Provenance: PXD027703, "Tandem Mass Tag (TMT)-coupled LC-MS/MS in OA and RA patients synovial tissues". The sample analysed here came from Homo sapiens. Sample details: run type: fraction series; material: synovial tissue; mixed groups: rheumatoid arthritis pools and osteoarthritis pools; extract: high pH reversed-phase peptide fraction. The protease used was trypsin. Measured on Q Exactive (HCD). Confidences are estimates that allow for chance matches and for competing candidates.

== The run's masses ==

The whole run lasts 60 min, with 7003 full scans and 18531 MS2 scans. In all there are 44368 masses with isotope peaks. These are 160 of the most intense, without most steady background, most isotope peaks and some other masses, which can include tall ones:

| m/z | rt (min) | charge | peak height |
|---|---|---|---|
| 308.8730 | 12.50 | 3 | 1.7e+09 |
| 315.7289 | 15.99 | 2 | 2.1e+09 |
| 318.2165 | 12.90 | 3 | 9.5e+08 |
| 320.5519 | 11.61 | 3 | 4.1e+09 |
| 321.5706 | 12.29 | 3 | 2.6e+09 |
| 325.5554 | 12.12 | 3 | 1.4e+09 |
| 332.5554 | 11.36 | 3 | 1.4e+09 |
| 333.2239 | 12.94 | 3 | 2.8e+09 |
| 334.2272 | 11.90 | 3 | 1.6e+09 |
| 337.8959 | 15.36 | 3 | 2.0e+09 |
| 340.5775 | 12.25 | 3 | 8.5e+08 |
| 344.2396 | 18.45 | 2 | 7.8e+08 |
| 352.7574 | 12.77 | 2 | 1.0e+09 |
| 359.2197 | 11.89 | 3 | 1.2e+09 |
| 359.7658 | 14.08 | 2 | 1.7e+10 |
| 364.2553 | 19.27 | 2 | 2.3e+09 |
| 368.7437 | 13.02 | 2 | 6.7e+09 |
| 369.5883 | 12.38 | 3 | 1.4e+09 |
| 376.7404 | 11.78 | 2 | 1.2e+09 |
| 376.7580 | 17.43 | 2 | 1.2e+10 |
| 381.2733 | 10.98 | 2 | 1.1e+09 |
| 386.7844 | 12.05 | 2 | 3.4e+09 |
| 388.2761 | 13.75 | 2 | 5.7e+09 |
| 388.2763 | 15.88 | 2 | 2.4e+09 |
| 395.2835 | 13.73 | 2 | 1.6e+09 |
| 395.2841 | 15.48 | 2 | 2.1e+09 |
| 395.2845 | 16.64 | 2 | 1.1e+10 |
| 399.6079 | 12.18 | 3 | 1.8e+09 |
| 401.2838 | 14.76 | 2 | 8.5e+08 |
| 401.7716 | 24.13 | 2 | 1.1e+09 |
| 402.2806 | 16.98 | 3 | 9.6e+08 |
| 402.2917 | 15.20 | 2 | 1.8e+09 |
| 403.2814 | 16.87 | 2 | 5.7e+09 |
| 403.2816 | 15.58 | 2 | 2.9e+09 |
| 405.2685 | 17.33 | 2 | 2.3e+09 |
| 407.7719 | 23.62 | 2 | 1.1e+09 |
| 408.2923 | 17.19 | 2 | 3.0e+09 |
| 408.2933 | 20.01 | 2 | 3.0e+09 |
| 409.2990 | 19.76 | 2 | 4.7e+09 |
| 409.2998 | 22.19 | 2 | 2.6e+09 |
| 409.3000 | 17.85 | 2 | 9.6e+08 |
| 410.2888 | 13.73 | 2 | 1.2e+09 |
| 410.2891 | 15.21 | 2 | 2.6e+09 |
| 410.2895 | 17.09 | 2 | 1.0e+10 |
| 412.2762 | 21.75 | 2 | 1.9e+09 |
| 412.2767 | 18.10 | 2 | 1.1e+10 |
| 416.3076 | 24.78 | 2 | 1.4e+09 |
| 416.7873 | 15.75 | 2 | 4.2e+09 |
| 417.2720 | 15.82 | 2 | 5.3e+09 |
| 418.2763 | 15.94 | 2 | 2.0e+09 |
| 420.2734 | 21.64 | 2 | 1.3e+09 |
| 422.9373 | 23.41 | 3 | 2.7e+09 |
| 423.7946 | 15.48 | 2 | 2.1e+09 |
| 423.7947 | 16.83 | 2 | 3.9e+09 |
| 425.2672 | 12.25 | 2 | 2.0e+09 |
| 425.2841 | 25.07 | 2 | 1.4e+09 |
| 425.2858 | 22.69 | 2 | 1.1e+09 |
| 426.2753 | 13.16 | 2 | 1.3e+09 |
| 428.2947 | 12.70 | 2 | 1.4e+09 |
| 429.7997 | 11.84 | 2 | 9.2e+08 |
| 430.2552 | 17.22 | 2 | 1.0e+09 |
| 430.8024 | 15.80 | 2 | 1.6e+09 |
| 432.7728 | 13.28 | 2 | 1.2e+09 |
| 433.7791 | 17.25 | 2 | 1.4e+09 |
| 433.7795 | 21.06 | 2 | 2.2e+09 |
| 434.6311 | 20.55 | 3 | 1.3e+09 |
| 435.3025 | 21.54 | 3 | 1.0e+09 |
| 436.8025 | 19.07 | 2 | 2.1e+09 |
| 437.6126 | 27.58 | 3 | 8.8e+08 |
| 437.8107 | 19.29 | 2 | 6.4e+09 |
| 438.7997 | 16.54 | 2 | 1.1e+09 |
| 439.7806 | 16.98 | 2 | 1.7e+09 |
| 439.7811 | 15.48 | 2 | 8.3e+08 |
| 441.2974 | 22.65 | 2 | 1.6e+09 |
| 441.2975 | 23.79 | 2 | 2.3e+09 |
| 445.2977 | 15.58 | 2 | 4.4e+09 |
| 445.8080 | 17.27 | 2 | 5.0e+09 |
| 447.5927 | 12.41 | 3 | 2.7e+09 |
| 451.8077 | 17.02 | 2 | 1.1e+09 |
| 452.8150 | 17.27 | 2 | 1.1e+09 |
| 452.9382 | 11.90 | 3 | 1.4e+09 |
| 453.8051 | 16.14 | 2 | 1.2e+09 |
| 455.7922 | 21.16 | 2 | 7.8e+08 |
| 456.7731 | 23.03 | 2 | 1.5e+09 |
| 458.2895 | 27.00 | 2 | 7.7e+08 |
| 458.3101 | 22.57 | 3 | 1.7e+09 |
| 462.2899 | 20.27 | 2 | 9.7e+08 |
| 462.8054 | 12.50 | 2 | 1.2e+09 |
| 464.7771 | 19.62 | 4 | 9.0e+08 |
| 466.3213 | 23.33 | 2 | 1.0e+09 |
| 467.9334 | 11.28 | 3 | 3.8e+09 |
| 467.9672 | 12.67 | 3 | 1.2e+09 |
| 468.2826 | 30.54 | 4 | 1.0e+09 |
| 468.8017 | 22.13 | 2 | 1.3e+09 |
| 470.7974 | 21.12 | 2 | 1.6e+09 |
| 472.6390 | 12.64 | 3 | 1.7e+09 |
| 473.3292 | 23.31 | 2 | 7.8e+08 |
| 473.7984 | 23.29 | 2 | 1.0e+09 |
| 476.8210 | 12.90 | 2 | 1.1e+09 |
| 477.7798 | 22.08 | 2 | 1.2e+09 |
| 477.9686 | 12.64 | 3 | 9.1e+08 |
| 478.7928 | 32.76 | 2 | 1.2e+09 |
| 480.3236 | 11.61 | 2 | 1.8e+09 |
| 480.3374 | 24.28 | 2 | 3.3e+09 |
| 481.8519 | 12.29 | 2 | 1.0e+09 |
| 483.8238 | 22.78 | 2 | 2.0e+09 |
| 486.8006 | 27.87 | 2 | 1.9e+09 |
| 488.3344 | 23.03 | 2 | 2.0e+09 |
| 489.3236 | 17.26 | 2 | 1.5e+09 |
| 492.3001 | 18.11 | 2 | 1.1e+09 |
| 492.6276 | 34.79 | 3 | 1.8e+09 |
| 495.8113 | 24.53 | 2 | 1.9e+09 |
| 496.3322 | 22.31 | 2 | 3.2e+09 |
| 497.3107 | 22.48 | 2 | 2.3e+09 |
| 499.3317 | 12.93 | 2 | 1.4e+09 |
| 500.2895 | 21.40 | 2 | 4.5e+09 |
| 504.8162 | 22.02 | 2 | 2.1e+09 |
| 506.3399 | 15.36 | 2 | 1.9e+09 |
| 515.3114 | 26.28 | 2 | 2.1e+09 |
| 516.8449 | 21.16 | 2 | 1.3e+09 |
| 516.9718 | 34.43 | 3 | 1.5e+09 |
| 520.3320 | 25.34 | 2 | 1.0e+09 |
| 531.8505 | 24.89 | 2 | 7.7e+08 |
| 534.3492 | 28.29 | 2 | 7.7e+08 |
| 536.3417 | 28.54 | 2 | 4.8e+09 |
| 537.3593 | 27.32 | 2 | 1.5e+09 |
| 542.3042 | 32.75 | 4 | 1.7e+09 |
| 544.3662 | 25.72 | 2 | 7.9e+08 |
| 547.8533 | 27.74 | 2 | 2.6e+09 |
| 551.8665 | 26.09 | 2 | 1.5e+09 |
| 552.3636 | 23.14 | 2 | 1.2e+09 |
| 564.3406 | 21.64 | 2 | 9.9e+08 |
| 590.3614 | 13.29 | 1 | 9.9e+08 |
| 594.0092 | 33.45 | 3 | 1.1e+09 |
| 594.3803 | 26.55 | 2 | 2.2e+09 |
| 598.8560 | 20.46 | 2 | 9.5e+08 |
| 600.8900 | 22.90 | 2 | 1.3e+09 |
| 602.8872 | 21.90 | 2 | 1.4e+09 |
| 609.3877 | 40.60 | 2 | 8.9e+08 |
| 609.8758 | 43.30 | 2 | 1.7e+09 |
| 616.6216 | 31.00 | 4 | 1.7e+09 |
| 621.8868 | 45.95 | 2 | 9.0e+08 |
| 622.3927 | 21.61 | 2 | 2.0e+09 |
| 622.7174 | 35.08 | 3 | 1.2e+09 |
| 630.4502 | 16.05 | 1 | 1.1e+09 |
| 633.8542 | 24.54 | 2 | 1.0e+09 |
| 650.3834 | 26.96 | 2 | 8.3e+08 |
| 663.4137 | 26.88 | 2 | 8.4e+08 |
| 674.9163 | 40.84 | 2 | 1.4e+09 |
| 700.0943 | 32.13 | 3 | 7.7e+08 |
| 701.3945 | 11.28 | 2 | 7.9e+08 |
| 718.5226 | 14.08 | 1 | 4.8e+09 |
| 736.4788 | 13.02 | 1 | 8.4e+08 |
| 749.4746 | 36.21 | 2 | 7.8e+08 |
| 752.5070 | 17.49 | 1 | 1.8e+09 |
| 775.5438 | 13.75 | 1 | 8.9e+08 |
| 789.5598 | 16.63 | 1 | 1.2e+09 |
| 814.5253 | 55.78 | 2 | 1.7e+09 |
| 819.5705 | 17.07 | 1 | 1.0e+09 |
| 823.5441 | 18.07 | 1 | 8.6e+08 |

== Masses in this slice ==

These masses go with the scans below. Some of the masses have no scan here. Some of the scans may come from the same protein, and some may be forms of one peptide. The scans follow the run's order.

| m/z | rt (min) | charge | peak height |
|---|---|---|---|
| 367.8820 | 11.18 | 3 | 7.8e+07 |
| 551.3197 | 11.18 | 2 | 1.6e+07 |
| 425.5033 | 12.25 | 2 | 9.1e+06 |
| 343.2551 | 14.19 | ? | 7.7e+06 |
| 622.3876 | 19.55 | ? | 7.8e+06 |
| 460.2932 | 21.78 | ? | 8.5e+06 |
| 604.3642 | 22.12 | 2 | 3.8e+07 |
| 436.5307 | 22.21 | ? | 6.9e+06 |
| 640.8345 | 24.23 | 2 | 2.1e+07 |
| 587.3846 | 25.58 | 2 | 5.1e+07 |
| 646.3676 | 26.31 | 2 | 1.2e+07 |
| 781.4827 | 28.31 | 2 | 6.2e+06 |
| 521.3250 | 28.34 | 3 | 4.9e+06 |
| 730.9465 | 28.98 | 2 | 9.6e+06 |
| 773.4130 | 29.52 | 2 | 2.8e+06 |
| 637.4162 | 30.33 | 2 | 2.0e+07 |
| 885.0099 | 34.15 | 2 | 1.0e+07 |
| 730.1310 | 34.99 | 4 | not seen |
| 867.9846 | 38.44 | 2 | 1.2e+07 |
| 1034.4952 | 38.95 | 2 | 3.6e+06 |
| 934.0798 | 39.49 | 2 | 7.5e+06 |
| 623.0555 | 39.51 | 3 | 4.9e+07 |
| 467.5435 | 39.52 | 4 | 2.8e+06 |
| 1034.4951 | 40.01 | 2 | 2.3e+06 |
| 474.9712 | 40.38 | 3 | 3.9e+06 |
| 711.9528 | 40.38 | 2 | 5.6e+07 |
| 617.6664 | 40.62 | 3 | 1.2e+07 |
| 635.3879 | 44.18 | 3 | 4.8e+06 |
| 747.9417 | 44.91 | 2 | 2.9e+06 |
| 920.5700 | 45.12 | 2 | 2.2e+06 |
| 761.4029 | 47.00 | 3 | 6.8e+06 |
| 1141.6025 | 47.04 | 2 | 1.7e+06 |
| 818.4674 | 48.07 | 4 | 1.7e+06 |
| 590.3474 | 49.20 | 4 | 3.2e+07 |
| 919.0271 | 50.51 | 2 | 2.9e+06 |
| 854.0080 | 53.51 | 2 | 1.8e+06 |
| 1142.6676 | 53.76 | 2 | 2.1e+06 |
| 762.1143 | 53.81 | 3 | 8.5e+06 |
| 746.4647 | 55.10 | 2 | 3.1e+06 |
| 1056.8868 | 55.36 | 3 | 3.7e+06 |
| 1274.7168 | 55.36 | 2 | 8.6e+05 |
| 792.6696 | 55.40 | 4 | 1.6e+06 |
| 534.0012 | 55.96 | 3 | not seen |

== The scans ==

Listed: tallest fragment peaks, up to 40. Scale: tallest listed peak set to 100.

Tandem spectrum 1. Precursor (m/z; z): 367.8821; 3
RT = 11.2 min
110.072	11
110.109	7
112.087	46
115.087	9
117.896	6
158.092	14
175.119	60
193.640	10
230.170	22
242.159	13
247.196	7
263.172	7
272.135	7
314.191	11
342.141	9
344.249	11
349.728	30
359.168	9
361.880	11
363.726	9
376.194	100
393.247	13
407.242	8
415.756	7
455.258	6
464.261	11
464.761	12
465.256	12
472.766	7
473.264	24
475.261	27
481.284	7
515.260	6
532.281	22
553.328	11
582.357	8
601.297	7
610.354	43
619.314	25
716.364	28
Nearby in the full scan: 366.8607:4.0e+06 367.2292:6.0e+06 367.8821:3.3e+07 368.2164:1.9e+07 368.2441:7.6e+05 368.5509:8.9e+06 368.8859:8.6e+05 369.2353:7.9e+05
Fragment assignments:
| m/z | ion |
|---|---|
| 112.09 | Imm-R-NH3 |
| 158.09 | y1-NH3 |
| 175.12 | y1 |
| 193.64 | b1²⁺ |
| 230.17 | cleaved tag |
| 272.14 | y2-NH3 |
| 314.19 | b4²⁺ |
| 359.17 | y3-NH3 |
| 361.88 | parent-H2O³⁺ |
| 363.73 | b5²⁺ |
| 376.19 | y3 |
| 407.24 | b6²⁺ |
| 455.26 | b7-H2O²⁺ |
| 464.26 | b7²⁺ |
| 464.76 | b7²⁺+i |
| 475.26 | y4 |
| 515.26 | y5-NH3 |
| 532.28 | y5 |
| 553.33 | b3-NH3 |
| 601.30 | y6-H2O |
| 610.35 | b4-NH3 |
| 619.31 | y6 |
| 716.36 | y7 |
Plausible peptides:
1. (tmt)-RPSGVSNR, 0.99

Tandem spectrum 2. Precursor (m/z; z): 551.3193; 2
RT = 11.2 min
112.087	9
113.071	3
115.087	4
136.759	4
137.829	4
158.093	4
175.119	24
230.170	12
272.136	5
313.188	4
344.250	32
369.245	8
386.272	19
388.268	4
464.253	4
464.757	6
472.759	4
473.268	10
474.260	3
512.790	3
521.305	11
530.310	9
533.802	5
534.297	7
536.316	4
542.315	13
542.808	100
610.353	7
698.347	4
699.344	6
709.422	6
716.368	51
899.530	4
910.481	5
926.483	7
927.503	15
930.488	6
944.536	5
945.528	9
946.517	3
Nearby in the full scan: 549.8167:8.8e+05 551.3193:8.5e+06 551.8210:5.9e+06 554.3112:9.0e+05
Fragment assignments:
| m/z | ion |
|---|---|
| 112.09 | Imm-R-NH3 |
| 158.09 | y1-NH3 |
| 175.12 | y1 |
| 230.17 | cleaved tag |
| 272.14 | y2-NH3 |
| 386.27 | b1 |
| 542.32 | parent-H2O²⁺ |
| 542.81 | parent-NH3²⁺ |
| 610.35 | b4-NH3 |
| 698.35 | y7-H2O |
| 699.34 | y7-NH3 |
| 709.42 | b5-NH3 |
| 716.37 | y7 |
| 899.53 | a7 |
| 910.48 | b7-NH3 |
| 927.50 | b7 |
Plausible peptides:
1. (tmt)-RPSGVSNR, 0.90

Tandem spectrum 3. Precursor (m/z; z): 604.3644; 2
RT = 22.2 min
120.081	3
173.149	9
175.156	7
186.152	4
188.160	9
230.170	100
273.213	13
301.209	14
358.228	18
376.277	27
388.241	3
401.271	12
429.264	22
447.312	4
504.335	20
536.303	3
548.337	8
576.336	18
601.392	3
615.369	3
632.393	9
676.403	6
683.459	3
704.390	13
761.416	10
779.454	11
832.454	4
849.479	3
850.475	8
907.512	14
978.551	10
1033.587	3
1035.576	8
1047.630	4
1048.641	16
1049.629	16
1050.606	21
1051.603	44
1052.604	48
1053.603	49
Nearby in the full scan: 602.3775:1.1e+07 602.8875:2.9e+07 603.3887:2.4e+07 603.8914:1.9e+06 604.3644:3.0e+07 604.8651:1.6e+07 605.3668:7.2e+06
Fragment assignments:
| m/z | ion |
|---|---|
| 120.08 | Imm-F |
| 230.17 | cleaved tag |
| 273.21 | a1 |
| 301.21 | b1 |
| 358.23 | b2 |
| 376.28 | y1 |
| 401.27 | a3 |
| 429.26 | b3 |
| 447.31 | y2 |
| 504.34 | y3 |
| 548.34 | a4 |
| 576.34 | b4 |
| 615.37 | y4-NH3 |
| 632.39 | y4 |
| 704.39 | b5 |
| 761.42 | b6 |
| 779.45 | y5 |
| 832.45 | b7 |
| 907.51 | y7 |
Plausible peptides:
1. (tmt)-AGAFQGAK(tmt), 0.99

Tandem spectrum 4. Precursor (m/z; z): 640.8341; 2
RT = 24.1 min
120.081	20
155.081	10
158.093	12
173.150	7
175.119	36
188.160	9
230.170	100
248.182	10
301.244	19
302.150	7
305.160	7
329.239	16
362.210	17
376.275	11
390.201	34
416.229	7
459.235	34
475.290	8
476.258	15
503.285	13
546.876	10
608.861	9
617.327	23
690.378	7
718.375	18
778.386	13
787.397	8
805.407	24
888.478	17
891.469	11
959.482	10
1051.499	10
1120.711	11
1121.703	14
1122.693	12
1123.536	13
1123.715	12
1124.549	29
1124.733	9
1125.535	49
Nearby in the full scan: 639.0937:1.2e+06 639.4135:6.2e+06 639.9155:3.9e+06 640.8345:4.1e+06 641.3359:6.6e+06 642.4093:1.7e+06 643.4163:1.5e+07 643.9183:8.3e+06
Fragment assignments:
| m/z | ion |
|---|---|
| 120.08 | Imm-F |
| 155.08 | internal-PG |
| 158.09 | y1-NH3 |
| 175.12 | y1 |
| 230.17 | cleaved tag |
| 302.15 | internal-PGF |
| 305.16 | y2-NH3 |
| 362.21 | a1 |
| 390.20 | b1 |
| 459.24 | y4-NH3 |
| 475.29 | a2 |
| 476.26 | y4 |
| 503.29 | b2 |
| 617.33 | b3 |
| 690.38 | a4 |
| 718.38 | b4 |
| 778.39 | y7 |
| 787.40 | b5-H2O |
| 805.41 | b5 |
| 891.47 | y8 |
| 959.48 | b7 |
Plausible peptides:
1. (tmt)-C(cam)INTSPGFR, 0.99

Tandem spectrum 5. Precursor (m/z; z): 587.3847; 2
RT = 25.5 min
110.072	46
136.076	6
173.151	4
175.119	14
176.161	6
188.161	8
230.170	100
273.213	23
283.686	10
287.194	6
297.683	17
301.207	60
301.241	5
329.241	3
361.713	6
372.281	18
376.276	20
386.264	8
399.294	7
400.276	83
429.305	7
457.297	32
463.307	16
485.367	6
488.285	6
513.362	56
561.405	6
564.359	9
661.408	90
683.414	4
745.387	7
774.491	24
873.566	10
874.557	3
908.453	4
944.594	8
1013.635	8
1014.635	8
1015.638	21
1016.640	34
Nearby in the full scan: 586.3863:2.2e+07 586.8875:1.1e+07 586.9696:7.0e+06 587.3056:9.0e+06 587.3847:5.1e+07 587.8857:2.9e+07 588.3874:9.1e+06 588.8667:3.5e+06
Fragment assignments:
| m/z | ion |
|---|---|
| 230.17 | cleaved tag |
| 273.21 | a1 |
| 301.21 | b1 |
| 372.28 | a2 |
| 376.28 | y1 |
| 400.28 | b2 |
| 463.31 | y2 |
| 485.37 | a3 |
| 513.36 | b3 |
| 564.36 | y3 |
| 661.41 | y4 |
| 774.49 | y5 |
| 873.57 | y6 |
Plausible peptides:
1. (tmt)-AVLPTSK(tmt), 0.90

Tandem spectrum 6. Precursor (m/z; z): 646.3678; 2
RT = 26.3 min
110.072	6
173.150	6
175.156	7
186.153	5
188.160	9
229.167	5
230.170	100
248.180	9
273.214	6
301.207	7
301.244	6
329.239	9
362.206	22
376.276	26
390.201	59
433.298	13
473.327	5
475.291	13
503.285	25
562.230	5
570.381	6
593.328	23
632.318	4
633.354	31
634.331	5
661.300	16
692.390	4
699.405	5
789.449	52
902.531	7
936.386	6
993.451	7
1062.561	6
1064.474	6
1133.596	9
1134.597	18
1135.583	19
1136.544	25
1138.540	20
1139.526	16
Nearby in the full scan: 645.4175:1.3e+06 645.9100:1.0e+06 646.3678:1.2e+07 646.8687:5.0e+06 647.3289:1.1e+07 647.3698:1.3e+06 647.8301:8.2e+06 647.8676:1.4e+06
Fragment assignments:
| m/z | ion |
|---|---|
| 230.17 | cleaved tag |
| 362.21 | a1 |
| 376.28 | y1 |
| 390.20 | b1 |
| 433.30 | y2 |
| 475.29 | a2 |
| 503.29 | b2 |
| 593.33 | y3 |
| 692.39 | y4 |
| 699.41 | b4 |
| 789.45 | y5 |
| 902.53 | y6 |
Plausible peptides:
1. (tmt)-C(cam)LPVC(cam)GK(tmt), 0.99

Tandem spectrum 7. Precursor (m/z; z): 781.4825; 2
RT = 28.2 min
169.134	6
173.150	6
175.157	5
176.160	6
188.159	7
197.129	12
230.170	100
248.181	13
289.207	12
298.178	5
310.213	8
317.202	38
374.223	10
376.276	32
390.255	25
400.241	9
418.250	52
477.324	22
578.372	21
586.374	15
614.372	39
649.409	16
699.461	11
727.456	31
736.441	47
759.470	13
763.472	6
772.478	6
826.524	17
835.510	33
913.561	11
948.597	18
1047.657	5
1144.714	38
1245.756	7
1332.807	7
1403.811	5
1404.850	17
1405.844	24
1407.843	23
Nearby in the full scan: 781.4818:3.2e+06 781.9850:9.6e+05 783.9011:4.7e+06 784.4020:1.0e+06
Fragment assignments:
| m/z | ion |
|---|---|
| 169.13 | internal-PV-CO |
| 197.13 | internal-PV |
| 230.17 | cleaved tag |
| 289.21 | a1 |
| 298.18 | internal-TPV |
| 310.21 | internal-PVI |
| 317.20 | b1 |
| 376.28 | y1 |
| 390.26 | a2 |
| 400.24 | b2-H2O |
| 418.25 | b2 |
| 477.32 | y2 |
| 578.37 | y3 |
| 586.37 | a4 |
| 614.37 | b4 |
| 649.41 | y4 |
| 699.46 | a5 |
| 727.46 | b5 |
| 736.44 | y5 |
| 772.48 | parent-H2O²⁺ |
| 826.52 | b6 |
| 835.51 | y6 |
| 913.56 | b7 |
| 948.60 | y7 |
| 1047.66 | y8 |
| 1144.71 | y9 |
| 1245.76 | y10 |
Plausible peptides:
1. (tmt)-STPVIVSATTK(tmt), 0.99

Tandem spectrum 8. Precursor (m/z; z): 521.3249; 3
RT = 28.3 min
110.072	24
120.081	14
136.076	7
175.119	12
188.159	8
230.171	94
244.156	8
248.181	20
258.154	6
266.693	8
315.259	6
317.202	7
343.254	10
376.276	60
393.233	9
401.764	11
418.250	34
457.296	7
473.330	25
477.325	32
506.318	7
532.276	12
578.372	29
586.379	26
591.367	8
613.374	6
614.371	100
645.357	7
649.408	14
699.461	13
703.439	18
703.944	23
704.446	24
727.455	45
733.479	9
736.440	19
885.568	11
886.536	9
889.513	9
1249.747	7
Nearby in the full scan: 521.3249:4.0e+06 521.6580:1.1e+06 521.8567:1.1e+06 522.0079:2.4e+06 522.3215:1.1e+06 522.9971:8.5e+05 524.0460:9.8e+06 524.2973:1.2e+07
The same neutral mass as scan 7, at another charge and at about the same time. The peaks in common include scan 7's b2, b4, b5, y1, y2, y3, y4 and y5.
Fragment assignments:
| m/z | ion |
|---|---|
| 230.17 | cleaved tag |
| 317.20 | b1 |
| 376.28 | y1 |
| 418.25 | b2 |
| 477.33 | y2 |
| 578.37 | y3 |
| 586.38 | a4 |
| 614.37 | b4 |
| 649.41 | y4 |
| 699.46 | a5 |
| 727.46 | b5 |
| 736.44 | y5 |
Plausible peptides:
1. (tmt)-STPVIVSATTK(tmt), 0.99

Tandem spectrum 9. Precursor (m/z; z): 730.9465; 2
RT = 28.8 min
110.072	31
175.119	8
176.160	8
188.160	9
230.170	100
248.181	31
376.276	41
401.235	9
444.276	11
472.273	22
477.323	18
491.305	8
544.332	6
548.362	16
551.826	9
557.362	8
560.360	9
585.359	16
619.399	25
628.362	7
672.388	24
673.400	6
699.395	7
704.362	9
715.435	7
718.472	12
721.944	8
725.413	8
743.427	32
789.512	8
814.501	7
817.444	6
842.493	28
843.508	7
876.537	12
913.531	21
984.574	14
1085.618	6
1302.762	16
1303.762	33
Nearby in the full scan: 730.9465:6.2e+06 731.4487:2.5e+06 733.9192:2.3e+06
Fragment assignments:
| m/z | ion |
|---|---|
| 230.17 | cleaved tag |
| 376.28 | y1 |
| 401.24 | b3 |
| 444.28 | a4 |
| 472.27 | b4 |
| 477.32 | y2 |
| 548.36 | y3 |
| 557.36 | a5 |
| 585.36 | b5 |
| 619.40 | y4 |
| 672.39 | b6 |
| 715.44 | a7 |
| 718.47 | y5 |
| 721.94 | parent-H2O²⁺ |
| 725.41 | b7-H2O |
| 743.43 | b7 |
| 789.51 | y6 |
| 814.50 | a8 |
| 842.49 | b8 |
| 876.54 | y7 |
| 913.53 | b9 |
| 984.57 | b10 |
| 1085.62 | b11 |
Plausible peptides:
1. (tmt)-GGGALSAVAATK(tmt), 0.99

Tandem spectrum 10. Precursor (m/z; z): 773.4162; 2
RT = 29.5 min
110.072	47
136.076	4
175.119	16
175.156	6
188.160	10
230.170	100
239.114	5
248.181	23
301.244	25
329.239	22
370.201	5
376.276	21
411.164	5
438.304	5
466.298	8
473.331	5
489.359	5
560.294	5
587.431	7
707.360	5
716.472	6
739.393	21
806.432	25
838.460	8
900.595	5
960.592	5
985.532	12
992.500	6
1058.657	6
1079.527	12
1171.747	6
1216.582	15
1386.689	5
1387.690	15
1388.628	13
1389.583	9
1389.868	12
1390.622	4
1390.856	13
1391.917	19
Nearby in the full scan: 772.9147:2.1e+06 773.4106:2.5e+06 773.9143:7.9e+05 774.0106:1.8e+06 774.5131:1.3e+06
Fragment assignments:
| m/z | ion |
|---|---|
| 110.07 | Imm-H |
| 175.12 | y1 |
| 230.17 | cleaved tag |
| 239.11 | internal-HT |
| 301.24 | a1 |
| 329.24 | b1 |
| 370.20 | b5²⁺ |
| 411.16 | internal-HSAD |
| 438.30 | a2 |
| 466.30 | b2 |
| 560.29 | y4 |
| 707.36 | y5 |
| 739.39 | b5 |
| 806.43 | y6 |
| 838.46 | b6 |
| 985.53 | b7 |
| 992.50 | y8 |
| 1079.53 | y9 |
| 1216.58 | y10 |
Plausible peptides:
1. (tmt)-VHSADVFHTFR selected as M+1, 0.99

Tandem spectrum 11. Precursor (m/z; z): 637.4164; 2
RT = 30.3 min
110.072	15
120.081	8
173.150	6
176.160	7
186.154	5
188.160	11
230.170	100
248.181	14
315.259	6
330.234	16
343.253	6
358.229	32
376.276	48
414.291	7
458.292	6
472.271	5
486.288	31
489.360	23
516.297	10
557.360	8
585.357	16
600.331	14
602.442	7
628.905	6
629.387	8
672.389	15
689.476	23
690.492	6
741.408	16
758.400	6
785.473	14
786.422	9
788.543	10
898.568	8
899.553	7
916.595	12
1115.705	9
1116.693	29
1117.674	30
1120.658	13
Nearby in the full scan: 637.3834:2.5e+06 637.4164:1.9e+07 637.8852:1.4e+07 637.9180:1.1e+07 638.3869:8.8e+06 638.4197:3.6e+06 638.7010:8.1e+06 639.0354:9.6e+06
Fragment assignments:
| m/z | ion |
|---|---|
| 230.17 | cleaved tag |
| 330.23 | a1 |
| 358.23 | b1 |
| 376.28 | y1 |
| 458.29 | a2 |
| 486.29 | b2 |
| 489.36 | y2 |
| 557.36 | a3 |
| 585.36 | b3 |
| 602.44 | y3 |
| 628.91 | parent-NH3²⁺ |
| 672.39 | b4 |
| 689.48 | y4 |
| 785.47 | b5 |
| 788.54 | y5 |
Plausible peptides:
1. (tmt)-QQVSLLK(tmt), 0.99

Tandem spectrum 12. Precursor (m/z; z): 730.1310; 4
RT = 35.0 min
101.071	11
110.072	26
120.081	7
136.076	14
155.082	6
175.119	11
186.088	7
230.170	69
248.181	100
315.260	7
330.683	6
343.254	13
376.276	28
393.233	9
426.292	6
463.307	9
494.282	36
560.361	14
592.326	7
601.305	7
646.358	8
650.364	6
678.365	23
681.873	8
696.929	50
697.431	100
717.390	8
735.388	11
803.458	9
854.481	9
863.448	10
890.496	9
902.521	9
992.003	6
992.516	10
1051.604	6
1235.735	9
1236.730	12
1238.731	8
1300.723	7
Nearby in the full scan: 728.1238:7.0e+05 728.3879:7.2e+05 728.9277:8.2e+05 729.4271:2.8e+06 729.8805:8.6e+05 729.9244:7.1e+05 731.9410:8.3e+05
Fragment assignments: no ion series assigned
Plausible peptides: unassigned

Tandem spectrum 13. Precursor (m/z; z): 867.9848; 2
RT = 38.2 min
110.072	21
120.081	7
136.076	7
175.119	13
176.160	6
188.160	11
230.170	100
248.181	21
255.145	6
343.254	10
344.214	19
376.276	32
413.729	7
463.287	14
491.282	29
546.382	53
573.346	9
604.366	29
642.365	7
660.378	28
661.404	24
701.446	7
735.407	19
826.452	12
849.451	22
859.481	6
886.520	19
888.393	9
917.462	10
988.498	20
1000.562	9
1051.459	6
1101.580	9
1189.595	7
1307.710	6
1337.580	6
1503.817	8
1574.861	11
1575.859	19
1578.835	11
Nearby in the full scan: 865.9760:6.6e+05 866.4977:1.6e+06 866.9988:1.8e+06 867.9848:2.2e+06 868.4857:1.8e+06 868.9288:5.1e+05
Fragment assignments:
| m/z | ion |
|---|---|
| 120.08 | Imm-F |
| 230.17 | cleaved tag |
| 344.21 | b1 |
| 376.28 | y1 |
| 463.29 | a2 |
| 491.28 | b2 |
| 546.38 | y3 |
| 604.37 | b3 |
| 661.40 | y4 |
| 735.41 | b4 |
| 849.45 | b5 |
| 886.52 | y6 |
| 1000.56 | y7 |
| 1189.60 | b8 |
Plausible peptides:
1. (tmt)-NFLMNPQN(deam)GLK(tmt), 0.99

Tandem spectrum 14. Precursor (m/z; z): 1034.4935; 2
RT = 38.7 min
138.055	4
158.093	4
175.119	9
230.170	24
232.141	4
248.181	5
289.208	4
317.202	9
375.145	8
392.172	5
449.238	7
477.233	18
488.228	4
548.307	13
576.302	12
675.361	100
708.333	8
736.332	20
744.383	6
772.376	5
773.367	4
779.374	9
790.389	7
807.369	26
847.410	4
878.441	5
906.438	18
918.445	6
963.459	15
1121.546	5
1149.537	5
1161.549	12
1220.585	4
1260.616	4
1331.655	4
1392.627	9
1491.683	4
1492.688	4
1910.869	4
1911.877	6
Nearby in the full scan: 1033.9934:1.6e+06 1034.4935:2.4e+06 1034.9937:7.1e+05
Fragment assignments:
| m/z | ion |
|---|---|
| 158.09 | y1-NH3 |
| 175.12 | y1 |
| 230.17 | cleaved tag |
| 232.14 | y2 |
| 289.21 | a1 |
| 317.20 | b1 |
| 375.15 | y3-NH3 |
| 392.17 | y3 |
| 449.24 | a2 |
| 477.23 | b2 |
| 488.23 | y4-NH3 |
| 548.31 | a3 |
| 576.30 | b3 |
| 675.36 | y6 |
| 708.33 | a4 |
| 736.33 | b4 |
| 773.37 | y7-NH3 |
| 779.37 | a5 |
| 790.39 | y7 |
| 807.37 | b5 |
| 847.41 | y8 |
| 878.44 | a6 |
| 906.44 | b6 |
| 918.45 | y9 |
| 963.46 | b7 |
| 1121.55 | a8 |
| 1149.54 | b8 |
| 1161.55 | y11 |
| 1220.59 | b9 |
| 1260.62 | y12 |
| 1331.66 | y13 |
| 1392.63 | b11 |
| 1491.68 | y14 |
| 1492.69 | y14+i |
Plausible peptides:
1. (tmt)-SC(cam)VC(cam)AVGWAGN(deam)GILC(cam)GR selected as M+1, 0.90

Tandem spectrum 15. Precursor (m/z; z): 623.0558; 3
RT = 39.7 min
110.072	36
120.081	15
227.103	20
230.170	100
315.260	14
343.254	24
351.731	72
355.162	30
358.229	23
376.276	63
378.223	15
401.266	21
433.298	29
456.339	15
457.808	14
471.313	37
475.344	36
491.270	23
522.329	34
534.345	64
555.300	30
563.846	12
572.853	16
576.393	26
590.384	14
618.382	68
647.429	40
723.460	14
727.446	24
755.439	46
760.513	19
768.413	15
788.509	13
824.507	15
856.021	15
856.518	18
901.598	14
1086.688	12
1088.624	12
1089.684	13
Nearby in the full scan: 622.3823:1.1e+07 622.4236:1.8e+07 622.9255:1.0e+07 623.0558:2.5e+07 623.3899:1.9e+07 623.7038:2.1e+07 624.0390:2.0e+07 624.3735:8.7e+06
Fragment assignments:
| m/z | ion |
|---|---|
| 120.08 | Imm-F |
| 230.17 | cleaved tag |
| 351.73 | b2²⁺ |
| 376.28 | y1 |
| 401.27 | b3²⁺ |
| 457.81 | b4²⁺ |
| 475.34 | y2 |
| 522.33 | b5²⁺ |
| 563.85 | b6-H2O²⁺ |
| 572.85 | b6²⁺ |
| 576.39 | y3 |
| 723.46 | y4 |
| 824.51 | y5 |
Plausible peptides:
1. (tmt)-K(tmt)DVLETFTVK(tmt), 0.99
Probably mixed in: (tmt)-QLFHPEQLITGK(tmt) (3+, m/z 623.71): y2 433.30, b2 471.31, y3 534.35, b3 618.38, y4 647.43, b4 755.44, y5 760.51

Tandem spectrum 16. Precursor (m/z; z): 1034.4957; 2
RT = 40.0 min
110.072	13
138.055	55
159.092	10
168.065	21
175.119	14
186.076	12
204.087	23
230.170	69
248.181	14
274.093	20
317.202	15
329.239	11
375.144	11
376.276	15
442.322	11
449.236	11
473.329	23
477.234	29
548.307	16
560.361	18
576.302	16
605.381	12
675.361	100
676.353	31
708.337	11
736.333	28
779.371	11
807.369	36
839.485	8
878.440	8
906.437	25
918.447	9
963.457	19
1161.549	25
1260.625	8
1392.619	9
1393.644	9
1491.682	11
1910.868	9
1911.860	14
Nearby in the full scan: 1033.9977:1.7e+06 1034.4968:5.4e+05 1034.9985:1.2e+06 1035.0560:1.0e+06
Fragment assignments:
| m/z | ion |
|---|---|
| 159.09 | Imm-W |
| 175.12 | y1 |
| 230.17 | cleaved tag |
| 317.20 | b1 |
| 375.14 | y3-NH3 |
| 449.24 | a2 |
| 477.23 | b2 |
| 548.31 | a3 |
| 576.30 | b3 |
| 675.36 | y6 |
| 708.34 | a4 |
| 736.33 | b4 |
| 779.37 | a5 |
| 807.37 | b5 |
| 878.44 | a6 |
| 906.44 | b6 |
| 918.45 | y9 |
| 963.46 | b7 |
| 1161.55 | y11 |
| 1260.63 | y12 |
| 1392.62 | b11 |
| 1491.68 | y14 |
Plausible peptides:
1. (tmt)-SC(cam)VC(cam)AVGWAGN(deam)GILC(cam)GR selected as M+1, 0.90

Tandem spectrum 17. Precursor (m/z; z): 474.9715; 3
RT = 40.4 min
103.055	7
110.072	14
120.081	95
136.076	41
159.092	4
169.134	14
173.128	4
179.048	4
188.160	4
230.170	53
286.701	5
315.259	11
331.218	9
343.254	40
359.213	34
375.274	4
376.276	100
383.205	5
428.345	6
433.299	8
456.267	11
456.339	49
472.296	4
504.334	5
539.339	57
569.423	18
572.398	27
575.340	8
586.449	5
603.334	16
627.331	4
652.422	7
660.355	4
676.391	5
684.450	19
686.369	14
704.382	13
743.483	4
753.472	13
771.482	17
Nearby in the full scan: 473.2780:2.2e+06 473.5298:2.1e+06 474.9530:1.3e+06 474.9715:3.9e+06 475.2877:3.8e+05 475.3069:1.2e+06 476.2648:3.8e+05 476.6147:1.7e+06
Fragment assignments:
| m/z | ion |
|---|---|
| 136.08 | Imm-Y |
| 230.17 | cleaved tag |
| 315.26 | a1 |
| 343.25 | b1 |
| 376.28 | y1 |
| 428.35 | a2 |
| 456.34 | b2 |
| 539.34 | y2 |
| 569.42 | b3 |
| 652.42 | y3 |
| 684.45 | b4 |
| 743.48 | a5 |
| 753.47 | b5-H2O |
| 771.48 | b5 |
Plausible peptides:
1. (tmt)-ILIDSIYK(tmt), 0.99

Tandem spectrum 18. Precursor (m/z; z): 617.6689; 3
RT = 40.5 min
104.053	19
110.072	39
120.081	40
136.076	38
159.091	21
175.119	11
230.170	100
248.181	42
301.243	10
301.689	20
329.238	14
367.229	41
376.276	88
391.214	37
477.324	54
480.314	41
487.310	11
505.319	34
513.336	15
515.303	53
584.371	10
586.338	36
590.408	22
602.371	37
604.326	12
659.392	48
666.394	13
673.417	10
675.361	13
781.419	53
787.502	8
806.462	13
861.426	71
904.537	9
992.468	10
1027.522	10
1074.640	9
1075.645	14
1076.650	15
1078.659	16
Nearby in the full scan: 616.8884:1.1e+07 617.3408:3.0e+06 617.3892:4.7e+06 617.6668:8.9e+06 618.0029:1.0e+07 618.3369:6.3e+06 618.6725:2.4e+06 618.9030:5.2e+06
Fragment assignments:
| m/z | ion |
|---|---|
| 110.07 | Imm-H |
| 120.08 | Imm-F |
| 136.08 | Imm-Y |
| 159.09 | Imm-W |
| 230.17 | cleaved tag |
| 301.69 | y3²⁺ |
| 367.23 | b1 |
| 376.28 | y1 |
| 391.21 | b4²⁺ |
| 480.31 | b2 |
| 487.31 | y2-H2O |
| 505.32 | y2 |
| 602.37 | y3 |
| 659.39 | y4 |
| 666.39 | b3 |
| 781.42 | b4 |
| 806.46 | y5 |
| 1027.52 | b6-H2O |
Plausible peptides:
1. (tmt)-HLWDYTFGPEK(tmt), 0.99

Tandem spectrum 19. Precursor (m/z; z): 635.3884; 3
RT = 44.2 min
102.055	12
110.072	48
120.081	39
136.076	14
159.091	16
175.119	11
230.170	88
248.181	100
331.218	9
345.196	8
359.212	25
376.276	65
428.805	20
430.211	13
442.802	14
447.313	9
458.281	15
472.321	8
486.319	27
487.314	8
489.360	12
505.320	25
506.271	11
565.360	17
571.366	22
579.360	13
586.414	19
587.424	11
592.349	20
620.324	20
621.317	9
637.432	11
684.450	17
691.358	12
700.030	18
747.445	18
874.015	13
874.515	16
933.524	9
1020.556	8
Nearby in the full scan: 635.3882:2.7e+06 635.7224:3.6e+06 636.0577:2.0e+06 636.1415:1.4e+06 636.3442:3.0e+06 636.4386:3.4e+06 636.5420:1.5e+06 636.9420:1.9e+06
Fragment assignments:
| m/z | ion |
|---|---|
| 102.06 | Imm-E |
| 159.09 | Imm-W |
| 230.17 | cleaved tag |
| 376.28 | y1 |
| 442.80 | b4²⁺ |
| 486.32 | b5²⁺ |
| 505.32 | y2 |
| 579.36 | b6²⁺ |
| 587.42 | b1 |
| 747.45 | y4 |
| 933.52 | y5 |
| 1020.56 | y6 |
Plausible peptides:
1. (tmt)-K(tmt)SPLSWIEEK(tmt), 0.99

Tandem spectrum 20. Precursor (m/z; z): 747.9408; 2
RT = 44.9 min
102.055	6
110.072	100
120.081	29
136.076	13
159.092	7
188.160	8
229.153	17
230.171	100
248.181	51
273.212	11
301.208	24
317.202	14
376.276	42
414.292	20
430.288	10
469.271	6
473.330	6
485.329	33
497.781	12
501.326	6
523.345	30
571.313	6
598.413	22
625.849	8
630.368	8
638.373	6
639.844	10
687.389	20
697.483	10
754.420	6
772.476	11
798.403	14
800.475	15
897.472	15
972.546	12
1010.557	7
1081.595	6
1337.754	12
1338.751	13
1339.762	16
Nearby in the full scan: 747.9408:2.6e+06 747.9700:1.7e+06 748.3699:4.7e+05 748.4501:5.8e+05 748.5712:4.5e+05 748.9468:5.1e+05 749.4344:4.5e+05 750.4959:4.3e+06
Fragment assignments:
| m/z | ion |
|---|---|
| 120.08 | Imm-F |
| 230.17 | cleaved tag |
| 273.21 | a1 |
| 301.21 | b1 |
| 376.28 | y1 |
| 414.29 | b2 |
| 485.33 | b3 |
| 523.35 | y2 |
| 598.41 | b4 |
| 638.37 | y3 |
| 697.48 | b5 |
| 798.40 | y4 |
| 897.47 | y5 |
| 972.55 | b7 |
| 1010.56 | y6 |
| 1081.60 | y7 |
Plausible peptides:
1. (tmt)-ALAIVC(cam)DFK(tmt), 0.99

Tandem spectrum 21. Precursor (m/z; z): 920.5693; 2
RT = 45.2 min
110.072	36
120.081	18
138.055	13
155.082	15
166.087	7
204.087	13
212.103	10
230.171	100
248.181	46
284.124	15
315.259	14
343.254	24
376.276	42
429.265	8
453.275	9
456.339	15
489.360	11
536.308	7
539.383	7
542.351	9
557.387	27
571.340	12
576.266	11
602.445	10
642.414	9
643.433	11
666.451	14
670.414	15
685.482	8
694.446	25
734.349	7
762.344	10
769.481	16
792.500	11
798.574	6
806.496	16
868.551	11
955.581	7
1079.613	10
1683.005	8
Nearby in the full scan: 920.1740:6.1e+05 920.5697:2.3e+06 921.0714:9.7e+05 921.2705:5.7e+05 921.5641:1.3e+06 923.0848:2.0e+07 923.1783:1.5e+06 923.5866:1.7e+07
Fragment assignments:
| m/z | ion |
|---|---|
| 230.17 | cleaved tag |
| 315.26 | a1 |
| 343.25 | b1 |
| 571.34 | b4 |
| 642.41 | a5 |
| 643.43 | y4 |
| 670.41 | b5 |
| 769.48 | b6 |
| 806.50 | b12²⁺ |
| 868.55 | b7 |
| 955.58 | b8 |
Plausible peptides:
1. (tmt)-LGGNVVVSLEGK(tmt)PL, 0.99

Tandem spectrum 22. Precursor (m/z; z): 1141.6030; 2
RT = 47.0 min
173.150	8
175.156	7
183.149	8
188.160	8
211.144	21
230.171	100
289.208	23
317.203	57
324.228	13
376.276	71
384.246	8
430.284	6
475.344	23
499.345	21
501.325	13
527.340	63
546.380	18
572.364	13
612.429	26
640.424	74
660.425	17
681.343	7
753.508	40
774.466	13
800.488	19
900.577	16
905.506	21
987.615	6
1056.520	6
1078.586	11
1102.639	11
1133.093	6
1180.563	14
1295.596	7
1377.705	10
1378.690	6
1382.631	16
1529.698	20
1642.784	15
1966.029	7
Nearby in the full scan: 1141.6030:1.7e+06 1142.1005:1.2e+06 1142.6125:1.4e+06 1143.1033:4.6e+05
Fragment assignments:
| m/z | ion |
|---|---|
| 183.15 | internal-PL-CO |
| 211.14 | internal-PL |
| 230.17 | cleaved tag |
| 289.21 | a1 |
| 317.20 | b1 |
| 324.23 | internal-PLI |
| 376.28 | y1 |
| 475.34 | y2 |
| 499.35 | a3 |
| 527.34 | b3 |
| 546.38 | y3 |
| 612.43 | a4 |
| 640.42 | b4 |
| 660.43 | y4 |
| 753.51 | b5 |
| 774.47 | y5 |
| 900.58 | b6 |
| 905.51 | y6 |
| 987.62 | b7 |
| 1102.64 | b8 |
| 1133.09 | parent-NH3²⁺ |
| 1180.56 | y8 |
| 1295.60 | y9 |
| 1377.71 | b10 |
| 1382.63 | y10 |
| 1529.70 | y11 |
| 1642.78 | y12 |
Plausible peptides:
1. (tmt)-SPLIIFSDC(cam)DMNNAVK(tmt), 0.99

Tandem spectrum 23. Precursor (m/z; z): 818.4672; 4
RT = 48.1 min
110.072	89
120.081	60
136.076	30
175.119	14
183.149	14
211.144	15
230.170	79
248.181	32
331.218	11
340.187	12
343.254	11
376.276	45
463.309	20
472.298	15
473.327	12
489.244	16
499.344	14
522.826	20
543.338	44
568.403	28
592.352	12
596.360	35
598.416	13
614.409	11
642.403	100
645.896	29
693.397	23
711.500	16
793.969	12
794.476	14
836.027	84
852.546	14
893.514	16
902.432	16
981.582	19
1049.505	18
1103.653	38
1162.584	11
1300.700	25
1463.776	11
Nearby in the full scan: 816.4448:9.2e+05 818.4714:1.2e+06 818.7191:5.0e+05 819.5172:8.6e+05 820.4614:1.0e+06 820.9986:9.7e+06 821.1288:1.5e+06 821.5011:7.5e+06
Fragment assignments:
| m/z | ion |
|---|---|
| 110.07 | Imm-H |
| 120.08 | Imm-F |
| 136.08 | Imm-Y |
| 183.15 | internal-PL-CO |
| 211.14 | internal-PL |
| 230.17 | cleaved tag |
| 340.19 | internal-PLE |
| 343.25 | b1 |
| 376.28 | y1 |
| 463.31 | y2 |
| 472.30 | b2 |
| 543.34 | b3 |
| 568.40 | internal-PLK(tmt) |
| 592.35 | y3 |
| 614.41 | a4 |
| 642.40 | b4 |
| 693.40 | y4 |
| 836.03 | y11²⁺ |
| 852.55 | b6 |
| 893.51 | y6 |
| 981.58 | b7 |
| 1103.65 | y8 |
| 1300.70 | b10 |
| 1463.78 | b11 |
Plausible peptides:
1. (tmt)-LEAVPLEFGDYHPLK(tmt)PITVTESK(tmt), 0.99

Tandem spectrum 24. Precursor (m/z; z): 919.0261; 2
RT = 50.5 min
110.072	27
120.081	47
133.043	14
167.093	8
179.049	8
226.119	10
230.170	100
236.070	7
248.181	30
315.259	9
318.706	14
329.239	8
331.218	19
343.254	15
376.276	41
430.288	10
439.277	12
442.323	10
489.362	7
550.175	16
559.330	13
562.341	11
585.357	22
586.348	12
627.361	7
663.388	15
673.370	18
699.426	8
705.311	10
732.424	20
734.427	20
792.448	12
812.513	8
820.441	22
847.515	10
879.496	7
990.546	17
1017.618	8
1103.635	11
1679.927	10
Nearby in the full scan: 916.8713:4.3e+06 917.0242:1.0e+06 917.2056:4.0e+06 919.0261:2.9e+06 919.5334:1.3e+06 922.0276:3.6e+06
Fragment assignments:
| m/z | ion |
|---|---|
| 120.08 | Imm-F |
| 230.17 | cleaved tag |
| 331.22 | b1 |
| 376.28 | y1 |
| 430.29 | b2 |
| 559.33 | b3 |
| 562.34 | y3 |
| 663.39 | y4 |
| 673.37 | b4 |
| 734.43 | y5 |
| 792.45 | a5 |
| 820.44 | b5 |
| 847.52 | y6 |
| 990.55 | b7 |
| 1017.62 | y8 |
| 1103.64 | b8 |
Plausible peptides:
1. (tmt)-TVENFVALATGEK(tmt), 0.99

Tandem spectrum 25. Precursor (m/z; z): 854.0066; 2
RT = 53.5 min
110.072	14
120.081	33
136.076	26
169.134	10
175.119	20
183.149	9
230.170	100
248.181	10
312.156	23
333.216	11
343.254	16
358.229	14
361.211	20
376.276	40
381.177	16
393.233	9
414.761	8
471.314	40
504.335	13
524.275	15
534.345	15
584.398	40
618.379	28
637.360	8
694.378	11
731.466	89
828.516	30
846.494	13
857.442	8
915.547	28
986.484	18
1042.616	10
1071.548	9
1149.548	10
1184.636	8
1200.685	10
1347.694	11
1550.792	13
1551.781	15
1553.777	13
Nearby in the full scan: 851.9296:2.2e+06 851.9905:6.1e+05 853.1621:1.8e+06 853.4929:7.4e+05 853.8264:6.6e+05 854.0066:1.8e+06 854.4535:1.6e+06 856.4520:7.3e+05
Fragment assignments:
| m/z | ion |
|---|---|
| 120.08 | Imm-F |
| 230.17 | cleaved tag |
| 358.23 | b1 |
| 376.28 | y1 |
| 471.31 | b2 |
| 534.35 | y3 |
| 618.38 | b3 |
| 731.47 | b4 |
| 846.49 | b5 |
Plausible peptides:
1. (tmt)-QLFLDVLDGTK(tmt), 0.99
Probably mixed in: (tmt)-MYLGYEYVTAIR (2+, m/z 854.45): y1 175.12, b2 524.28, b3 637.36, b4 694.38, b5 857.44, b6 986.48, y9 1071.55, b7 1149.55, y10 1184.64, y11 1347.69

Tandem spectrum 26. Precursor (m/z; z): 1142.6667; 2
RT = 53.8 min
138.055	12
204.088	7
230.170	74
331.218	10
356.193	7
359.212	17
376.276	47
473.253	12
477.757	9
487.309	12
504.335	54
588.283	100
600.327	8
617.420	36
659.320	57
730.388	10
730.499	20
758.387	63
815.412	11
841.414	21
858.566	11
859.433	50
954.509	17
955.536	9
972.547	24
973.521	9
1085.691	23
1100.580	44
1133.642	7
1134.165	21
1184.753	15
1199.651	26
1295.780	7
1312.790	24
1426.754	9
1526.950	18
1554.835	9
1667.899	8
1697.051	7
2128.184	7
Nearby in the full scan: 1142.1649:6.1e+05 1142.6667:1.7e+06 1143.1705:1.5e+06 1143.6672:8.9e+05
Fragment assignments:
| m/z | ion |
|---|---|
| 230.17 | cleaved tag |
| 331.22 | a1 |
| 356.19 | internal-LNQ |
| 359.21 | b1 |
| 376.28 | y1 |
| 473.25 | b2 |
| 487.31 | y2-NH3 |
| 504.34 | y2 |
| 588.28 | b3 |
| 617.42 | y3 |
| 659.32 | b4 |
| 730.50 | y4 |
| 758.39 | b5 |
| 858.57 | y5 |
| 859.43 | b6 |
| 954.51 | b7-H2O |
| 1085.69 | y7 |
| 1100.58 | b8 |
| 1134.17 | parent-NH3²⁺ |
| 1184.75 | y8 |
| 1199.65 | b9 |
| 1295.78 | y9-NH3 |
| 1526.95 | y11 |
| 1554.84 | b12 |
| 1667.90 | b13 |
| 1697.05 | y13 |
Plausible peptides:
1. (tmt)-ENDAVTIQVLNQLIQK(tmt), 0.99

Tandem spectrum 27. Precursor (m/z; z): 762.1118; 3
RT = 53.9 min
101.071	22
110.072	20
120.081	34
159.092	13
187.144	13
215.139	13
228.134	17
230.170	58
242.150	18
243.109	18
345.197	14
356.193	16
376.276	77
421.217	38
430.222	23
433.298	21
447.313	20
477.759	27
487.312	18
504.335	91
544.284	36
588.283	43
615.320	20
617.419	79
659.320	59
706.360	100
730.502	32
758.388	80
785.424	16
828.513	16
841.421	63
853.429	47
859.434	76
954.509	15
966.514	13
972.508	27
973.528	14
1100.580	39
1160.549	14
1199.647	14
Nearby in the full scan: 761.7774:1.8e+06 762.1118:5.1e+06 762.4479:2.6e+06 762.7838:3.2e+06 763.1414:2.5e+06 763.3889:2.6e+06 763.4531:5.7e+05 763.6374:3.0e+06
Same neutral mass as scan 26, at another charge and at about the same time. The peaks in common include that scan's b5, b6, b8, b9, y1, y2, y3 and y4.
Fragment assignments:
| m/z | ion |
|---|---|
| 101.07 | Imm-Q |
| 187.14 | internal-TI-CO |
| 215.14 | internal-TI |
| 228.13 | internal-QV |
| 230.17 | cleaved tag |
| 242.15 | internal-IQ |
| 243.11 | internal-NQ |
| 356.19 | internal-LNQ |
| 376.28 | y1 |
| 487.31 | y2-NH3 |
| 504.34 | y2 |
| 588.28 | b3 |
| 617.42 | y3 |
| 659.32 | b4 |
| 730.50 | y4 |
| 758.39 | b5 |
| 841.42 | b6-H2O |
| 859.43 | b6 |
| 954.51 | b7-H2O |
| 1100.58 | b8 |
| 1199.65 | b9 |
Plausible peptides:
1. (tmt)-ENDAVTIQVLNQLIQK(tmt), 0.99

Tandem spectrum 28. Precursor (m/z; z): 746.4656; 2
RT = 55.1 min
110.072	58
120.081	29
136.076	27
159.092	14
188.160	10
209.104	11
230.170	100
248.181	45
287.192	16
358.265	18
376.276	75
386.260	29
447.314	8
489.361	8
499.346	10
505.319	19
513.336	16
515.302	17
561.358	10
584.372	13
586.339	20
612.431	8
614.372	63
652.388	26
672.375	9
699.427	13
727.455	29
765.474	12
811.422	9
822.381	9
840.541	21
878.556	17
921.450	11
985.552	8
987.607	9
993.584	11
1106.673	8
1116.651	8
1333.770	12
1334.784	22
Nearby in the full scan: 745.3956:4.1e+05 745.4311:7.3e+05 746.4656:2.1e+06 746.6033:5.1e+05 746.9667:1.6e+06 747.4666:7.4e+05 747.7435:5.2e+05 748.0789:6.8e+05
Fragment assignments:
| m/z | ion |
|---|---|
| 120.08 | Imm-F |
| 230.17 | cleaved tag |
| 287.19 | b1 |
| 358.27 | a2 |
| 376.28 | y1 |
| 386.26 | b2 |
| 499.35 | b3 |
| 505.32 | y2 |
| 614.37 | b4 |
| 652.39 | y3 |
| 727.46 | b5 |
| 765.47 | y4 |
| 840.54 | b6 |
| 878.56 | y5 |
| 987.61 | b7 |
| 993.58 | y6 |
| 1106.67 | y7 |
| 1116.65 | b8 |
Plausible peptides:
1. (tmt)-GVIDLIFEK(tmt), 0.99

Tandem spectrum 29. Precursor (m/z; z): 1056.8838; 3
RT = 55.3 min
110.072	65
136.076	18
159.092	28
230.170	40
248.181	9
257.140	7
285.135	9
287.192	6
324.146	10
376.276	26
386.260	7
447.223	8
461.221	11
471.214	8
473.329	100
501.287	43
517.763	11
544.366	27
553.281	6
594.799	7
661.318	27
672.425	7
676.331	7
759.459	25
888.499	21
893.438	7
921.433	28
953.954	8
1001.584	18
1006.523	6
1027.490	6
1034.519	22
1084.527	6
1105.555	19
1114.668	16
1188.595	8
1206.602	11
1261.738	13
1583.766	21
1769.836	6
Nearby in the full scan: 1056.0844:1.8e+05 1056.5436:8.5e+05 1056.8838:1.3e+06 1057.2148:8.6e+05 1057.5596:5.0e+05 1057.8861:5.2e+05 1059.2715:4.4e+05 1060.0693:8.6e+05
Fragment assignments:
| m/z | ion |
|---|---|
| 110.07 | Imm-H |
| 136.08 | Imm-Y |
| 159.09 | Imm-W |
| 230.17 | cleaved tag |
| 257.14 | internal-HF-CO |
| 285.14 | internal-HF |
| 287.19 | b1 |
| 324.15 | internal-WH |
| 376.28 | y1 |
| 386.26 | b2 |
| 471.21 | internal-WHF |
| 473.33 | y2 |
| 501.29 | b3 |
| 544.37 | y3 |
| 661.32 | b4 |
| 672.43 | y4 |
| 759.46 | y5 |
| 888.50 | y6 |
| 893.44 | a6 |
| 921.43 | b6 |
| 953.95 | b14²⁺ |
| 1001.58 | y7 |
| 1006.52 | a7 |
| 1027.49 | b15²⁺ |
| 1034.52 | b7 |
| 1105.56 | b8 |
| 1114.67 | y8 |
| 1188.60 | b9-H2O |
| 1206.60 | b9 |
| 1261.74 | y9 |
| 1583.77 | b12 |
| 1769.84 | b13 |
Plausible peptides:
1. (tmt)-GVDC(cam)PYLATYVDWHFLLESQAPK(tmt) selected as M+1, 0.99

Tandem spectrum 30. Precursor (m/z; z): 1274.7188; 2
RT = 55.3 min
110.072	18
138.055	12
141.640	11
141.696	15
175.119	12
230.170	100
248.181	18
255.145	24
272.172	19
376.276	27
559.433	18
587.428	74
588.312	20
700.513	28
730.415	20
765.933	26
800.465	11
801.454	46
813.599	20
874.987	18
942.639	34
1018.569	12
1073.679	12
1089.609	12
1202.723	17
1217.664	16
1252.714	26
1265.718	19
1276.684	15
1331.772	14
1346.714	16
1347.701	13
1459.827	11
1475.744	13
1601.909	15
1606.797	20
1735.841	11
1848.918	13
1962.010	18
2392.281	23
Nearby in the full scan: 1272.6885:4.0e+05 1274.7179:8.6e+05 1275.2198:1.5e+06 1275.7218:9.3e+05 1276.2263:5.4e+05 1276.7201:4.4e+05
Fragment assignments:
| m/z | ion |
|---|---|
| 175.12 | y1 |
| 230.17 | cleaved tag |
| 255.15 | y2-NH3 |
| 272.17 | y2 |
| 559.43 | a1 |
| 587.43 | b1 |
| 588.31 | y6 |
| 700.51 | b2 |
| 765.93 | b9²⁺ |
| 800.47 | y8 |
| 801.45 | b10²⁺ |
| 813.60 | b3 |
| 874.99 | b11²⁺ |
| 942.64 | b4 |
| 1018.57 | y10 |
| 1073.68 | b5 |
| 1089.61 | y11 |
| 1202.72 | b6 |
| 1217.66 | y12 |
| 1265.72 | parent-H2O²⁺ |
| 1331.77 | b7 |
| 1346.71 | y13 |
| 1459.83 | b8 |
| 1475.74 | y14 |
| 1601.91 | b10 |
| 1606.80 | y15 |
| 1735.84 | y16 |
| 1848.92 | y17 |
| 1962.01 | y18 |
Plausible peptides:
1. (tmt)-K(tmt)LLEMEEQAAFLVGSATPR, 0.99

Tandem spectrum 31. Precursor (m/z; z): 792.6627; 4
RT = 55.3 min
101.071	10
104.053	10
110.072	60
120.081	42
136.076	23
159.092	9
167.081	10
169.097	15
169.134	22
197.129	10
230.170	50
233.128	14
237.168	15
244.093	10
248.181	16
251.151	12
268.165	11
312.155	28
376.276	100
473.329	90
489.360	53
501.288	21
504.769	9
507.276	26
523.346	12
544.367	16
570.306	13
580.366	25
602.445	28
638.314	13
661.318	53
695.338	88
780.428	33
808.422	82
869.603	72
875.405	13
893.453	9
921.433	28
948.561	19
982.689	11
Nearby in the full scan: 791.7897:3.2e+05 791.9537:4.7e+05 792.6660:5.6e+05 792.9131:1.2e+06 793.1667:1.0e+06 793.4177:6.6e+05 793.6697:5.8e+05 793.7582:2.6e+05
Fragment assignments:
| m/z | ion |
|---|---|
| 101.07 | Imm-Q |
| 110.07 | Imm-H |
| 120.08 | Imm-F |
| 136.08 | Imm-Y |
| 159.09 | Imm-W |
| 230.17 | cleaved tag |
| 237.17 | y2²⁺ |
| 376.28 | y1 |
| 473.33 | y2 |
| 501.29 | b3 |
| 544.37 | y3 |
| 661.32 | b4 |
| 921.43 | b6 |
Plausible peptides:
1. (tmt)-GVDC(cam)PYLATYVDWHFLLESQAPK(tmt), 0.90

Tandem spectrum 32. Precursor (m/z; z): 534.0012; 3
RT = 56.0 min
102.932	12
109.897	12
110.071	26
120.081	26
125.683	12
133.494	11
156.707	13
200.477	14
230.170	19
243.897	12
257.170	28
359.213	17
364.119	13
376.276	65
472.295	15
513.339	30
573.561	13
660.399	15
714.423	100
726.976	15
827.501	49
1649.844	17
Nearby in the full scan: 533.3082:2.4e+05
Fragment assignments:
| m/z | ion |
|---|---|
| 110.07 | Imm-H |
| 120.08 | Imm-F |
| 230.17 | cleaved tag |
| 257.17 | y2²⁺ |
| 359.21 | b1 |
| 376.28 | y1 |
| 472.30 | b2 |
| 513.34 | y2 |
| 660.40 | y3 |
| 714.42 | b4 |
| 827.50 | b5 |
Plausible peptides:
1. (tmt)-EIIELLFHK(tmt), 0.99

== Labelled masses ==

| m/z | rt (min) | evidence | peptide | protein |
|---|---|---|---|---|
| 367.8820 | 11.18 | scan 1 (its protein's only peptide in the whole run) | (tmt)-RPSGVSNR | IGLV2-14 (or a close relative) (rests on one peptide) |
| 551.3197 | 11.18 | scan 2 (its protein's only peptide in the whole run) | (tmt)-RPSGVSNR | IGLV2-14 (or a close relative) (rests on one peptide) |
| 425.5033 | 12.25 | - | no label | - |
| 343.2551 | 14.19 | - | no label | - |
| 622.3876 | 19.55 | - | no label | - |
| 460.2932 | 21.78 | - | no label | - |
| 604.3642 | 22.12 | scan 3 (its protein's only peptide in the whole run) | (tmt)-AGAFQGAK(tmt) | CHAD (rests on one peptide) |
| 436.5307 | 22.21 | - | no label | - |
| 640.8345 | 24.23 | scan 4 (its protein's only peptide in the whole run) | (tmt)-C(cam)INTSPGFR | COMP (rests on one peptide) |
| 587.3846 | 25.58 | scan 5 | (tmt)-AVLPTSK(tmt) | PGM2 |
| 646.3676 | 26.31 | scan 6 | (tmt)-C(cam)LPVC(cam)GK(tmt) | C1R |
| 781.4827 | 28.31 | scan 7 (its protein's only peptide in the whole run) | (tmt)-STPVIVSATTK(tmt) | AKAP12 (rests on one peptide) |
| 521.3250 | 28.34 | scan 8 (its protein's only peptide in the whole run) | (tmt)-STPVIVSATTK(tmt) | AKAP12 (rests on one peptide) |
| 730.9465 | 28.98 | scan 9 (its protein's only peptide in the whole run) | (tmt)-GGGALSAVAATK(tmt) | SRP54 (rests on one peptide) |
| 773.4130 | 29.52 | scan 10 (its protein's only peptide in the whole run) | (tmt)-VHSADVFHTFR selected as M+1 | PTGIS (rests on one peptide) |
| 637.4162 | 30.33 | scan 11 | (tmt)-QQVSLLK(tmt) | AIMP1 |
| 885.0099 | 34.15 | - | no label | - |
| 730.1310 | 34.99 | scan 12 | no label | - |
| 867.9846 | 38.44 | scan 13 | (tmt)-NFLMNPQN(deam)GLK(tmt) | UBLCP1 |
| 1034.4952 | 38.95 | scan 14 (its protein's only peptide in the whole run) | (tmt)-SC(cam)VC(cam)AVGWAGN(deam)GILC(cam)GR selected as M+1 | COMP (rests on one peptide) |
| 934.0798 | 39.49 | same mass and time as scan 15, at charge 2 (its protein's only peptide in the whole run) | (tmt)-K(tmt)DVLETFTVK(tmt) | CD9 (rests on one peptide) |
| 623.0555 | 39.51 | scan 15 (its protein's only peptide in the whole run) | (tmt)-K(tmt)DVLETFTVK(tmt) | CD9 (rests on one peptide) |
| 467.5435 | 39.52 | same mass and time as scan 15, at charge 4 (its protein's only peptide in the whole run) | (tmt)-K(tmt)DVLETFTVK(tmt) | CD9 (rests on one peptide) |
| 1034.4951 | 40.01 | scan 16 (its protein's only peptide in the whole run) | (tmt)-SC(cam)VC(cam)AVGWAGN(deam)GILC(cam)GR selected as M+1 | COMP (rests on one peptide) |
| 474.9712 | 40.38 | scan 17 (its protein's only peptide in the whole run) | (tmt)-ILIDSIYK(tmt) | PLCH1 (rests on one peptide) |
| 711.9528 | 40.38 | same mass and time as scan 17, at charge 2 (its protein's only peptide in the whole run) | (tmt)-ILIDSIYK(tmt) | PLCH1 (rests on one peptide) |
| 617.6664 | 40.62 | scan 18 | (tmt)-HLWDYTFGPEK(tmt) | ACTR2 |
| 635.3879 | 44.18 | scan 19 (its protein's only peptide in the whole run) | (tmt)-K(tmt)SPLSWIEEK(tmt) | BLVRA (rests on one peptide) |
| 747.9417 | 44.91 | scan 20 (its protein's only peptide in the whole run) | (tmt)-ALAIVC(cam)DFK(tmt) | CDC42BPA (rests on one peptide) |
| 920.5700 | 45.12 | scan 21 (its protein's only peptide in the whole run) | (tmt)-LGGNVVVSLEGK(tmt)PL | CFL2 (rests on one peptide) |
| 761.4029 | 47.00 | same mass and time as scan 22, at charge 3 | (tmt)-SPLIIFSDC(cam)DMNNAVK(tmt) | ALDH9A1 |
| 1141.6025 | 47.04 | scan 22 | (tmt)-SPLIIFSDC(cam)DMNNAVK(tmt) | ALDH9A1 |
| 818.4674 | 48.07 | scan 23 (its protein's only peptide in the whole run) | (tmt)-LEAVPLEFGDYHPLK(tmt)PITVTESK(tmt) | VPS35L (rests on one peptide) |
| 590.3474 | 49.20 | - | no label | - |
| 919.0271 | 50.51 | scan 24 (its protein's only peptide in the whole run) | (tmt)-TVENFVALATGEK(tmt) | PPIC (rests on one peptide) |
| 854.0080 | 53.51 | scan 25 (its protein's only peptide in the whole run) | (tmt)-QLFLDVLDGTK(tmt) | NUP188 (rests on one peptide) |
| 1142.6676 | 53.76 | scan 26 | (tmt)-ENDAVTIQVLNQLIQK(tmt) | VPS35 |
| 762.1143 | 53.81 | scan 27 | (tmt)-ENDAVTIQVLNQLIQK(tmt) | VPS35 |
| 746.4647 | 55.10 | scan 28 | (tmt)-GVIDLIFEK(tmt) | EIF4G1 |
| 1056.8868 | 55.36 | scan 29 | (tmt)-GVDC(cam)PYLATYVDWHFLLESQAPK(tmt) selected as M+1 | AOC3 |
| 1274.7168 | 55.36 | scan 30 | (tmt)-K(tmt)LLEMEEQAAFLVGSATPR | AOC3 |
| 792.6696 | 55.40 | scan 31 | (tmt)-GVDC(cam)PYLATYVDWHFLLESQAPK(tmt) | AOC3 |
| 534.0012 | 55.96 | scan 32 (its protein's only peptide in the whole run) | (tmt)-EIIELLFHK(tmt) | VAV2 (rests on one peptide) |

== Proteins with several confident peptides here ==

- Scans 4, 14 and 16: 2 peptides of Cartilage oligomeric matrix protein (COMP, P49747). These scans cover residues 142-150 and 252-268 of its 757 residues.
- Scans 29, 30 and 31: 2 peptides of Amine oxidase [copper-containing] 3 (AOC3, Q16853). These scans cover residues 401-423 and 567-585 of its 763 residues.